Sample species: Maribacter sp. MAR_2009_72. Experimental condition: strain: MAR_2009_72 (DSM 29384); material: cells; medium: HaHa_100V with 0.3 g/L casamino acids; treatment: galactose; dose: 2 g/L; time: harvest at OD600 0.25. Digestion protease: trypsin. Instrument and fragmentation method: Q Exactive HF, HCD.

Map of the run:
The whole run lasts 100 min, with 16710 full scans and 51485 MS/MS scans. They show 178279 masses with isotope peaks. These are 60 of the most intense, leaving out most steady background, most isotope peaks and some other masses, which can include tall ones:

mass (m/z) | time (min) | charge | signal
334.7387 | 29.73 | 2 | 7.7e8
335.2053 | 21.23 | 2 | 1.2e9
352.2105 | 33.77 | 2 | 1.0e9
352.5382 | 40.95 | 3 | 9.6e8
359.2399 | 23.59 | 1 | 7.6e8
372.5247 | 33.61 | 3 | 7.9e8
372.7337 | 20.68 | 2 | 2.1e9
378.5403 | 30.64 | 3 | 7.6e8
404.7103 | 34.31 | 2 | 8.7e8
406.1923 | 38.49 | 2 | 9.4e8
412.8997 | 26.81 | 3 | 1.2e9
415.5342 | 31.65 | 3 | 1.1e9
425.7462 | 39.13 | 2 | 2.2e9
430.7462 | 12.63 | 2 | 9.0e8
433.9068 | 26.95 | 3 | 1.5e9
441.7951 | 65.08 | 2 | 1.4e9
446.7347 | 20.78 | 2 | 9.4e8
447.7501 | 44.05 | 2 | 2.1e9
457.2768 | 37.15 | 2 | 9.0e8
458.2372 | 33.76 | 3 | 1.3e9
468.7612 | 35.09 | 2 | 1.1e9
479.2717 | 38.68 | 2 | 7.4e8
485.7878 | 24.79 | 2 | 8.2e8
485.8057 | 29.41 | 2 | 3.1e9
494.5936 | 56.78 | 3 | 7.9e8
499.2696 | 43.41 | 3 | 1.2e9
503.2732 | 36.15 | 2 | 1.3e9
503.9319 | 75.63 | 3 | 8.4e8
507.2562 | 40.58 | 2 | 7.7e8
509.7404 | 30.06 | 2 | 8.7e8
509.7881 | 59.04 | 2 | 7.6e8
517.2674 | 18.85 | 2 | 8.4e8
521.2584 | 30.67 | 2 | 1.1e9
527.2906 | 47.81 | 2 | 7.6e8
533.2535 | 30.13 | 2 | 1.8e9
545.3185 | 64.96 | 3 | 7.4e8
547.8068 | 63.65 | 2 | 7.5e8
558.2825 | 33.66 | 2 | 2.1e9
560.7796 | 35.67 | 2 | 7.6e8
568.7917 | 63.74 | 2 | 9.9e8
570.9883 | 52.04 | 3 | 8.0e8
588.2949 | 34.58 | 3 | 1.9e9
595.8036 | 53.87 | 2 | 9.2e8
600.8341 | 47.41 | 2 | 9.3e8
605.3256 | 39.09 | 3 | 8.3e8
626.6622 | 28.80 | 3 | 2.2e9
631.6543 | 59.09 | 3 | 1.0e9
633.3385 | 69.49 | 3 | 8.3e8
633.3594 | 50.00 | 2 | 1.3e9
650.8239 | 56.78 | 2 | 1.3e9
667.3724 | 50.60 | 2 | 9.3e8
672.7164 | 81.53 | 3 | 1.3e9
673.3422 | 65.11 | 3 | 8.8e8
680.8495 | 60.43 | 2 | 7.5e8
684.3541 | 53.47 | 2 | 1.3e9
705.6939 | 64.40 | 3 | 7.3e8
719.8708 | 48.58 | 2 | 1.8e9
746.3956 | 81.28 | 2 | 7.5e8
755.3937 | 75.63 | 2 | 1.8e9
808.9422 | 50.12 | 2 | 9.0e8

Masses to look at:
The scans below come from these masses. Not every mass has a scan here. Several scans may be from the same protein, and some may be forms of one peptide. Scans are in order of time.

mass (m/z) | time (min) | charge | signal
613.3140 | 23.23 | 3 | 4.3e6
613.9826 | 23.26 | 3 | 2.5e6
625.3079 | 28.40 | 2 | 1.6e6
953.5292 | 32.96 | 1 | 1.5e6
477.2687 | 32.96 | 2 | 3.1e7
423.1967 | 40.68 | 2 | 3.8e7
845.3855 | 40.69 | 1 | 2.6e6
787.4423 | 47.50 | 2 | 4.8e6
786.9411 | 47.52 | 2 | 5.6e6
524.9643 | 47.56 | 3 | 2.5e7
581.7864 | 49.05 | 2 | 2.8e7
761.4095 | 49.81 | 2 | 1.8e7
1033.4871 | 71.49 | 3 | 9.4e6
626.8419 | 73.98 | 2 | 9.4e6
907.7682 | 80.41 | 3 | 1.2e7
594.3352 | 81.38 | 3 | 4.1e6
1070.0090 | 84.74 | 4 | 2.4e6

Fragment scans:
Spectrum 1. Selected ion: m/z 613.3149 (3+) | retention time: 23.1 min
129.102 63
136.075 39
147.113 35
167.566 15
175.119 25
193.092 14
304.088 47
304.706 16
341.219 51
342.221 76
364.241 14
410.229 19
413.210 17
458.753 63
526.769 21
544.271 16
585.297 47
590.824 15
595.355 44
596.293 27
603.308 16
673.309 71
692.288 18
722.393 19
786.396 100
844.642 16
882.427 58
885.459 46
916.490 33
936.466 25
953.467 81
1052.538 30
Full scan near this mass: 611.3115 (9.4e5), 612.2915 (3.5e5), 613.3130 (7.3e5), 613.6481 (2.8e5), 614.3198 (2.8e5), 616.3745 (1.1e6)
Best hit: KDTQAEIVAGGNYDKTK
Match probability: 90%
Alternatives: n/a
Peak labels: 129.102: y1-H2O | 136.075: Imm-Y | 147.113: y1 | 341.219: internal IVAG | 413.210: y7(2+) | 526.769: y10(2+) | 544.271: b5 | 673.309: b6 | 786.396: b7 | 882.427: y8 | 885.459: b8 | 953.467: y9 | 1052.538: y10

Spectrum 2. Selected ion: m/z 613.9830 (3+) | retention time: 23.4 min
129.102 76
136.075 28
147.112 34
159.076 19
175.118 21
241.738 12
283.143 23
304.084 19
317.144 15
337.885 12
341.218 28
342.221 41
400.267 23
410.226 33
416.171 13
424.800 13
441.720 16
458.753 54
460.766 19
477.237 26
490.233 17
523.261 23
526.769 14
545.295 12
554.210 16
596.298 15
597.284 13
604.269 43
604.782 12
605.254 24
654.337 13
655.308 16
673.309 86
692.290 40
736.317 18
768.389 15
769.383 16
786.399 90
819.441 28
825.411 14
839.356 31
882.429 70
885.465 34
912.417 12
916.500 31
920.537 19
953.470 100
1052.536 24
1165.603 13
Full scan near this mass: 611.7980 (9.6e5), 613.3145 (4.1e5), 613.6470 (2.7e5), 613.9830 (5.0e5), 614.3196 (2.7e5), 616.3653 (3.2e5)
Best hit: KDTQAEIVAGGNYDKTK at M+2
Match probability: 99%
Alternatives: n/a
Peak labels: 129.102: y1-H2O | 136.075: Imm-Y | 147.112: y1 | 341.218: internal IVAG | 441.720: y8(2+) | 477.237: y9(2+) | 526.769: y10(2+) | 654.337: y5 | 655.308: b6-H2O | 673.309: b6 | 768.389: y6 | 769.383: b7-NH3 | 786.399: b7 | 825.411: y7 | 882.429: y8 | 885.465: b8 | 953.470: y9 | 1052.536: y10 | 1165.603: y11

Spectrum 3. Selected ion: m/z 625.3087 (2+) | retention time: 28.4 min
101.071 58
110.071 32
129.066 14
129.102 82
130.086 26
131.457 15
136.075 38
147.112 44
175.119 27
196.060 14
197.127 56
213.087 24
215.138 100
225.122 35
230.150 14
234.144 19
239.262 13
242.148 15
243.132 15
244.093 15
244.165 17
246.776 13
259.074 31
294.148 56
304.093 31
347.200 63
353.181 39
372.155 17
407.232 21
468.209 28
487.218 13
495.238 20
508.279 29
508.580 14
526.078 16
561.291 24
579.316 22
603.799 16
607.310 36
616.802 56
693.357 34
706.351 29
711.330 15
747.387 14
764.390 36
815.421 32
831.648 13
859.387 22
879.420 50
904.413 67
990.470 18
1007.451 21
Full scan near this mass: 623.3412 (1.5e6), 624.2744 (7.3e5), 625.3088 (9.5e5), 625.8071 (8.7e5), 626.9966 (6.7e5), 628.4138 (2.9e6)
Best hit: ELQDANATLM[Oxidation]K
Match probability: 99%
Alternatives: n/a
From: OmpA family protein (SAMN05192545_1753, A0ABY0UGC2, Maribacter dokdonensis)
Peak labels: 101.071: Imm-Q | 129.102: y1-H2O | 130.086: y1-NH3 | 147.112: y1 | 215.138: a2 | 225.122: b2-H2O | 230.150: y2-CH4SO | 242.148: internal LQ | 243.132: b2 | 244.093: internal QD | 294.148: y2 | 353.181: b3-H2O | 407.232: y3 | 468.209: b4-H2O | 495.238: y9-H2O(2+) | 508.279: y4 | 579.316: y5 | 693.357: y6 | 764.390: y7 | 815.421: y8-CH4SO | 879.420: y8

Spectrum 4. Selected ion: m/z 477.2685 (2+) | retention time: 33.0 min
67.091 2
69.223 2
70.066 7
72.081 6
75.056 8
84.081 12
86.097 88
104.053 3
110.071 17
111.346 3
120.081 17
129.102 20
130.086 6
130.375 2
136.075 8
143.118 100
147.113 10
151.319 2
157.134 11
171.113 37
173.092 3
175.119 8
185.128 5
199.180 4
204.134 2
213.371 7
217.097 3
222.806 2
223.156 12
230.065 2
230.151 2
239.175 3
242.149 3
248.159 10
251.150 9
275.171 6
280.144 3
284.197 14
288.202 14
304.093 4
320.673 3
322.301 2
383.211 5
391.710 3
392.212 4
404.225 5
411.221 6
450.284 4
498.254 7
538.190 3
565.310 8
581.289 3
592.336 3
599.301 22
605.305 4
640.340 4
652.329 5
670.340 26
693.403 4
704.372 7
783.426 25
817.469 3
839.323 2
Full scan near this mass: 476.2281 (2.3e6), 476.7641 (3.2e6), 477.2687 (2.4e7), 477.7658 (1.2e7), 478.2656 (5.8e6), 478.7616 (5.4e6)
Best hit: GILATSYTK
Match probability: 99%
Alternatives: n/a
From: N-acetyl-gamma-glutamyl-phosphate reductase (argC, A0ABY0V096, Maribacter dokdonensis)
Peak labels: 84.081: Imm-K-NH3 | 86.097: Imm-L/I | 129.102: y1-H2O | 130.086: y1-NH3 | 136.075: Imm-Y | 143.118: a2 | 147.113: y1 | 157.134: internal LA-CO | 171.113: b2 | 173.092: internal AT | 185.128: internal LA | 230.151: y2-H2O | 248.159: y2 | 284.197: b3 | 383.211: y7-H2O(2+) | 392.212: y7(2+) | 411.221: y3 | 498.254: y4 | 581.289: y5-H2O | 599.301: y5 | 652.329: y6-H2O | 670.340: y6 | 783.426: y7

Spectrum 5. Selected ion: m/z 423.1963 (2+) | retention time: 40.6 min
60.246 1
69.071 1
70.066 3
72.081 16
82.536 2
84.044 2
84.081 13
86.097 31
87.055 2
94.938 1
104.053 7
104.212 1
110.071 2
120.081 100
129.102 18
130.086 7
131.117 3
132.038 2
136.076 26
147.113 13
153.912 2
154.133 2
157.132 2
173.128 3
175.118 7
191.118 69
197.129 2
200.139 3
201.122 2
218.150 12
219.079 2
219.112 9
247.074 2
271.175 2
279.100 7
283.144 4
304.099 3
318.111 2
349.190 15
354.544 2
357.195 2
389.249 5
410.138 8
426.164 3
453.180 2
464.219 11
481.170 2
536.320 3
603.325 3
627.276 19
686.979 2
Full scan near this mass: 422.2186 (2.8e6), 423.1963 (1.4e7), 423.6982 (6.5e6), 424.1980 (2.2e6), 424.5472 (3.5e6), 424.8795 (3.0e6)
Best hit: AFYDMAK
Match probability: 99%
Alternatives: n/a
From: OmpA family protein (SAMN05192545_1753, A0ABY0UGC2, Maribacter dokdonensis)
Peak labels: 84.081: Imm-K-NH3 | 104.053: Imm-M | 120.081: Imm-F | 129.102: y1-H2O | 130.086: y1-NH3 | 136.076: Imm-Y | 147.113: y1 | 191.118: a2 | 200.139: y2-H2O | 201.122: y2-NH3 | 218.150: y2 | 219.079: internal DM-CO | 219.112: b2 | 247.074: internal DM | 279.100: internal YD | 318.111: internal DMA | 349.190: y3 | 410.138: internal YDM | 426.164: internal FYD | 464.219: y4 | 627.276: y5

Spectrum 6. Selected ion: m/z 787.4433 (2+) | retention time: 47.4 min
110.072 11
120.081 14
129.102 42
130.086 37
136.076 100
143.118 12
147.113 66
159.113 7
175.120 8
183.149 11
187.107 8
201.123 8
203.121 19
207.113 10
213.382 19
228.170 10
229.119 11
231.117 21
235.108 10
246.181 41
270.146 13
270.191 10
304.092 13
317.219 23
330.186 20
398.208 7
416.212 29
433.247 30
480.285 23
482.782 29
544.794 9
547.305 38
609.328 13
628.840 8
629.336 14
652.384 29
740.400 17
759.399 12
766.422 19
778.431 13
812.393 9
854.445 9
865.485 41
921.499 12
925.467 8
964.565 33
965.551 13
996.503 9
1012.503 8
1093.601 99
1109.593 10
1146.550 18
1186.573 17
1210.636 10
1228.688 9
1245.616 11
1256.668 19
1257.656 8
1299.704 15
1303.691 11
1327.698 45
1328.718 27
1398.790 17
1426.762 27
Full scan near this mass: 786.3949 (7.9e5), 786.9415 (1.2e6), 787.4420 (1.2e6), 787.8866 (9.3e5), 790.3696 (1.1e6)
Best hit: RIPVADNVVEYAVK at M+1
Match probability: 99%
Alternatives: n/a
From: MoxR-like ATPase (SAMN05192540_2336, A0A1H4PPI1, Maribacter dokdonensis)
Peak labels: 129.102: y1-H2O | 130.086: y1-NH3 | 136.076: Imm-Y | 147.113: y1 | 201.123: internal VE-CO | 207.113: internal YA-CO | 228.170: y2-H2O | 229.119: internal VE | 235.108: internal YA | 246.181: y2 | 270.191: b2 | 317.219: y3 | 433.247: b8(2+) | 480.285: y4 | 482.782: b9(2+) | 547.305: b10(2+) | 609.328: y5 | 628.840: b11(2+) | 629.336: b11(2+)+i | 652.384: b6 | 766.422: b7 | 778.431: p-NH3(2+) | 865.485: b8 | 921.499: y8 | 964.565: b9 | 1093.601: b10 | 1256.668: b11 | 1299.704: a12 | 1303.691: y12 | 1327.698: b12 | 1398.790: y13-H2O | 1426.762: b13

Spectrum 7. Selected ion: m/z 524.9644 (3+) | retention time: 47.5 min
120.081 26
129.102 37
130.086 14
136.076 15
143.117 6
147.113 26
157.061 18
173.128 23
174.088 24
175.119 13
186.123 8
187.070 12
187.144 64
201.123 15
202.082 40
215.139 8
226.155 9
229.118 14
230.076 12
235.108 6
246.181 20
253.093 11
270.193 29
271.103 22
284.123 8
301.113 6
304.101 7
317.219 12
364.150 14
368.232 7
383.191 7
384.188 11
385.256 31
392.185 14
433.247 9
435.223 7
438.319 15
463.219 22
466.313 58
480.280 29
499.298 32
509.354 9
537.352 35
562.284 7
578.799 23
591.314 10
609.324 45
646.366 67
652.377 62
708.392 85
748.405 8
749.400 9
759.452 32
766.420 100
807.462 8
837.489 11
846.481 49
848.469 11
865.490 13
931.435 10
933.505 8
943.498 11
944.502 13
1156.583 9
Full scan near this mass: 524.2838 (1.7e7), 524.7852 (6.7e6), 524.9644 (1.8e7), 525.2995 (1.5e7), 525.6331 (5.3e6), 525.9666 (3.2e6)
Best hit: RIPVADNVVEYAVK
Match probability: 99%
Alternatives: n/a
From: MoxR-like ATPase (SAMN05192540_2336, A0A1H4PPI1, Maribacter dokdonensis)
Peak labels: 129.102: y1-H2O | 130.086: y1-NH3 | 136.076: Imm-Y | 147.113: y1 | 175.119: b3-H2O(2+) | 187.070: internal AD | 201.123: internal VE-CO | 202.082: internal DN-CO | 229.118: internal VE | 230.076: internal DN | 235.108: internal YA | 246.181: y2 | 270.193: b2 | 301.113: internal ADN | 317.219: y3 | 364.150: internal EYA | 383.191: internal PVAD | 433.247: b8(2+) | 438.319: a4 | 463.219: internal VEYA | 466.313: b4 | 480.280: y4 | 509.354: a5 | 537.352: b5 | 591.314: y5-H2O | 609.324: y5 | 652.377: b6 | 708.392: y6 | 748.405: b7-H2O | 749.400: b7-NH3 | 766.420: b7 | 807.462: y7 | 837.489: a8 | 848.469: b8-NH3 | 865.490: b8

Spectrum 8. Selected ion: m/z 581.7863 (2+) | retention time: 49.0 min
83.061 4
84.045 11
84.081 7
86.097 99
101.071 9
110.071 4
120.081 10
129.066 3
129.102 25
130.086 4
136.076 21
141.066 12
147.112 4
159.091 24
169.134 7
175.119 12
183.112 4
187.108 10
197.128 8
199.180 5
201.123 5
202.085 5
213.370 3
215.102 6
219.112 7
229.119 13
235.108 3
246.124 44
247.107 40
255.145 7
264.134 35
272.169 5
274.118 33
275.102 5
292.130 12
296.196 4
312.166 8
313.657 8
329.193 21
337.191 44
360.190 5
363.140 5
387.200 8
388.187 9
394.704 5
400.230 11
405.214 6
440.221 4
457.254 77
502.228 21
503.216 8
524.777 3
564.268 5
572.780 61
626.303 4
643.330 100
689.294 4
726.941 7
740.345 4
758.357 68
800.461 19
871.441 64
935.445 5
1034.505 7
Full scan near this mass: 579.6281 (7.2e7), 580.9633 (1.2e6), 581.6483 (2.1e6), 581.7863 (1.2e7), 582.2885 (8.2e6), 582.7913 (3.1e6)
Best hit: QYLDWGAGPR
Match probability: 99%
Alternatives: n/a
From: MoxR-like ATPase (SAMN05192540_2336, A0A1H4PPI1, Maribacter dokdonensis)
Peak labels: 84.045: Imm-Q-NH3 | 86.097: Imm-L/I | 101.071: a1 | 129.066: internal GA | 136.076: Imm-Y | 159.091: Imm-W | 175.119: y1 | 201.123: internal LD-CO | 229.119: internal LD | 255.145: y2-NH3 | 264.134: a2 | 272.169: y2 | 274.118: b2-H2O | 275.102: b2-NH3 | 292.130: b2 | 312.166: y3-NH3 | 313.657: y6-NH3(2+) | 329.193: y3 | 387.200: b3-H2O | 388.187: b3-NH3 | 400.230: y4 | 405.214: b3 | 440.221: y5-NH3 | 457.254: y5 | 502.228: b4-H2O | 503.216: b4-NH3 | 572.780: p-H2O(2+) | 626.303: y6-NH3 | 643.330: y6 | 689.294: b5-NH3 | 740.345: y7-H2O | 758.357: y7 | 871.441: y8 | 1034.505: y9

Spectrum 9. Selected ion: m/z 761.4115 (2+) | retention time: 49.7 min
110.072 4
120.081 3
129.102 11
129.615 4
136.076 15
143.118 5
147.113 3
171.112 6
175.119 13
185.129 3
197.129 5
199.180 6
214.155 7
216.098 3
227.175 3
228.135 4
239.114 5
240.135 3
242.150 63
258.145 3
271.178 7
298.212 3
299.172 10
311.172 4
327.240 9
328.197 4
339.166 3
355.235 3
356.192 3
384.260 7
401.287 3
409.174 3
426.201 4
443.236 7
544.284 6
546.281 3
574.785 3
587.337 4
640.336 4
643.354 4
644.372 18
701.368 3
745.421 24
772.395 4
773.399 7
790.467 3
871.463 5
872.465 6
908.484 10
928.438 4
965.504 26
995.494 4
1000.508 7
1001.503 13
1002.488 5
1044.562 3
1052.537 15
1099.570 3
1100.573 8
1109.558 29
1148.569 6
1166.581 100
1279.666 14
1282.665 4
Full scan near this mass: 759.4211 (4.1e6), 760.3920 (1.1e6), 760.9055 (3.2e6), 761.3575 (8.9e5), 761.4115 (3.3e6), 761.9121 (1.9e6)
Best hit: AGIIGGSGYTGGELIR at M+1
Match probability: 99%
Alternatives: n/a
From: N-acetyl-gamma-glutamyl-phosphate reductase (argC, A0ABY0V096, Maribacter dokdonensis)
Peak labels: 136.076: Imm-Y | 143.118: internal GI-CO | 171.112: internal GI | 175.119: y1 | 199.180: internal II-CO | 214.155: a3 | 216.098: internal TGG | 227.175: internal II | 228.135: internal IGG | 242.150: b3 | 271.178: y2-NH3 | 327.240: a4 | 355.235: b4 | 384.260: y3-NH3 | 401.287: y3 | 409.174: internal SGYT | 546.281: y11-H2O(2+) | 574.785: y12-H2O(2+) | 640.336: y13(2+) | 644.372: y6 | 745.421: y7 | 908.484: y8 | 965.504: y9 | 1052.537: y10 | 1109.558: y11 | 1148.569: y12-H2O | 1166.581: y12 | 1279.666: y13

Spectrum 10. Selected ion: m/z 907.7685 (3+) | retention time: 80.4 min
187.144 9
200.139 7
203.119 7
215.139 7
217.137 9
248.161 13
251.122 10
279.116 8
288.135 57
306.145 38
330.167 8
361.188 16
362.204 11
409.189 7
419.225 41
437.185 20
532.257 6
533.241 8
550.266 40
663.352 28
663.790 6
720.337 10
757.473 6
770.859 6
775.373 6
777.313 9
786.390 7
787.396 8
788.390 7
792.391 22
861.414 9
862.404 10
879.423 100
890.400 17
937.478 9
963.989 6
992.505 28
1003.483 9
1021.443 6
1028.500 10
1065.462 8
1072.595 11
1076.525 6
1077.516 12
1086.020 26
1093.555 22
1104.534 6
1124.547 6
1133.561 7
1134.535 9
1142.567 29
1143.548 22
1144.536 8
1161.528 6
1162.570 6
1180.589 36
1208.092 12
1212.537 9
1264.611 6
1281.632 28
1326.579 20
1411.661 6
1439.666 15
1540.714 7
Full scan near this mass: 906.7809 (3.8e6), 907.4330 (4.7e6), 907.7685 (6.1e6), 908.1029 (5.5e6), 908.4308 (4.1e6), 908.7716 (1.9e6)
Best hit: ASFMIDEDRFNLTSTISELMGNTK at M+1
Match probability: 99%
Alternatives: n/a
Peak labels: 187.144: internal LT-CO | 215.139: internal LT | 248.161: y2 | 251.122: internal FM-CO | 279.116: internal FM | 288.135: b3-H2O | 306.145: b3 | 330.167: internal ISE | 362.204: y3 | 409.189: a4 | 419.225: y4 | 437.185: b4 | 532.257: b5-H2O | 533.241: b9(2+) | 550.266: b5 | 663.352: y6 | 663.790: b11(2+) | 720.337: b12(2+) | 770.859: b13(2+) | 775.373: y7-NH3 | 792.391: y7 | 861.414: y8-H2O | 862.404: y8-NH3 | 879.423: y8 | 963.989: y17(2+) | 992.505: y9 | 1028.500: y18(2+) | 1065.462: b9 | 1076.525: y10-NH3 | 1077.516: b19-NH3(2+) | 1086.020: b19(2+) | 1093.555: y10 | 1133.561: y20-H2O(2+) | 1142.567: y20(2+) | 1162.570: y11-H2O | 1180.589: y11 | 1208.092: y21(2+) | 1212.537: b10 | 1264.611: y12-NH3 | 1281.632: y12 | 1326.579: b11 | 1411.661: a12 | 1439.666: b12 | 1540.714: b13

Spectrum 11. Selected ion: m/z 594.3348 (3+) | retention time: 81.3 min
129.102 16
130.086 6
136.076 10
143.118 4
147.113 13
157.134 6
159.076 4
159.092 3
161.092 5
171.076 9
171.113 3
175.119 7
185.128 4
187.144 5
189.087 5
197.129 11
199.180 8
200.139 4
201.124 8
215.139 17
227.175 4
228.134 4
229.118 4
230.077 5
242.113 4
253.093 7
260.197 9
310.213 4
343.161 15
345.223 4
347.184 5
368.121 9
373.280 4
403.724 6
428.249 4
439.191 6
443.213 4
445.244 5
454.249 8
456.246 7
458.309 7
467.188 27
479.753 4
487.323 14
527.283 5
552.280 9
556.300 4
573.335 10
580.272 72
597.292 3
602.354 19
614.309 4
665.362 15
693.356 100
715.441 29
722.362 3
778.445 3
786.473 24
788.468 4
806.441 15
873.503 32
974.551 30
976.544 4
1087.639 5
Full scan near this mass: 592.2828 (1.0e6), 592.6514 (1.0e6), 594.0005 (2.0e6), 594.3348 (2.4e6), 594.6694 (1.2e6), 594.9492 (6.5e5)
Best hit: HDDVLLITSAIDNLLK at M+1
Match probability: 90%
Alternatives: n/a
Peak labels: 129.102: y1-H2O | 130.086: y1-NH3 | 147.113: y1 | 157.134: internal AI-CO | 159.076: internal SA | 161.092: internal TS-CO | 171.076: internal TS-H2O | 185.128: internal AI | 187.144: y3(2+) | 189.087: internal TS | 197.129: internal IT-H2O | 199.180: internal LL-CO | 200.139: internal NL-CO | 201.124: internal ID-CO | 215.139: internal IT | 227.175: internal LL | 228.134: internal NL | 229.118: internal ID | 230.077: internal DN | 253.093: b2 | 260.197: y2 | 343.161: internal IDN | 347.184: b6(2+) | 368.121: b3 | 373.280: y3 | 403.724: b7(2+) | 428.249: y8-H2O(2+) | 439.191: a4 | 443.213: internal DDVL | 445.244: b8-H2O(2+) | 454.249: b8(2+) | 456.246: internal IDNL | 467.188: b4 | 487.323: y4 | 552.280: a5 | 580.272: b5 | 602.354: y5 | 665.362: a6 | 693.356: b6 | 715.441: y6 | 778.445: a7 | 786.473: y7 | 806.441: b7 | 873.503: y8 | 974.551: y9 | 1087.639: y10

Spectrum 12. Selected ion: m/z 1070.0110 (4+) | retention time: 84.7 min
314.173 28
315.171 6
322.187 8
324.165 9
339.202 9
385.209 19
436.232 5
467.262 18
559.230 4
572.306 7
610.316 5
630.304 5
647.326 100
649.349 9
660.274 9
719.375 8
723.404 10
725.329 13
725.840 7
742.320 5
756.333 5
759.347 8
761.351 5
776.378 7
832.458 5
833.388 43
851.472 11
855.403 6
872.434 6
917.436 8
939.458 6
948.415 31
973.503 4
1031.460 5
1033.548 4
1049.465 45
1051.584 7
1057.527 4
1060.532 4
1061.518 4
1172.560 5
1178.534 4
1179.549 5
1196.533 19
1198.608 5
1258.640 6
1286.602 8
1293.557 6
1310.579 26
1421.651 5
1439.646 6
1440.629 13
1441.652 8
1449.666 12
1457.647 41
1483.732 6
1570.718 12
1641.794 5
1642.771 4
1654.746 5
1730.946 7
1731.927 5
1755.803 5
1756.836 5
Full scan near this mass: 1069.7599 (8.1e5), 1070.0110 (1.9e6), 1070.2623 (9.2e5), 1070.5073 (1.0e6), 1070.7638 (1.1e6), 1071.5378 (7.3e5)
Best hit: not identified

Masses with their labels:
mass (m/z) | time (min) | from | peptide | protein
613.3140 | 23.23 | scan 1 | KDTQAEIVAGGNYDKTK | -
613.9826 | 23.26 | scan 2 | KDTQAEIVAGGNYDKTK at M+2 | -
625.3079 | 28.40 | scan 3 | ELQDANATLM[Oxidation]K | OmpA family protein (A0ABY0UGC2)
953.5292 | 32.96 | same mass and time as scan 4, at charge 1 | GILATSYTK | argC
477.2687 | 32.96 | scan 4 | GILATSYTK | argC
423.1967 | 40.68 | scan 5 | AFYDMAK | OmpA family protein (A0ABY0UGC2)
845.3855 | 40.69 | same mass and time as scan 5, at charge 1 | AFYDMAK | OmpA family protein (A0ABY0UGC2)
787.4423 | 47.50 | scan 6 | RIPVADNVVEYAVK at M+1 | MoxR-like ATPase (A0A1H4PPI1)
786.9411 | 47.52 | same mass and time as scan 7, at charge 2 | RIPVADNVVEYAVK | MoxR-like ATPase (A0A1H4PPI1)
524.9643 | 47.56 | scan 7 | RIPVADNVVEYAVK | MoxR-like ATPase (A0A1H4PPI1)
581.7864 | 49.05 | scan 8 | QYLDWGAGPR | MoxR-like ATPase (A0A1H4PPI1)
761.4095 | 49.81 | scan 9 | AGIIGGSGYTGGELIR at M+1 | argC
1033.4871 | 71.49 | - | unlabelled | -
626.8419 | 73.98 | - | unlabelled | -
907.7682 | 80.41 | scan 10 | ASFMIDEDRFNLTSTISELMGNTK at M+1 | -
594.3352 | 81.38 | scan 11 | HDDVLLITSAIDNLLK at M+1 | -
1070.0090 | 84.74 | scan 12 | unlabelled | -

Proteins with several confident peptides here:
- Scans 3 and 5: 2 peptides of OmpA family protein (SAMN05192545_1753, A0ABY0UGC2, Maribacter dokdonensis). These scans cover residues 81-91 and 259-265 of its 270 residues.
- Scans 4 and 9: 2 peptides of N-acetyl-gamma-glutamyl-phosphate reductase (argC, A0ABY0V096, Maribacter dokdonensis). These scans cover residues 4-19 and 225-233 of its 324 residues.
- Scans 6, 7 and 8: 2 peptides of MoxR-like ATPase (SAMN05192540_2336, A0A1H4PPI1, Maribacter dokdonensis). These scans cover residues 218-231 and 249-258 of its 317 residues.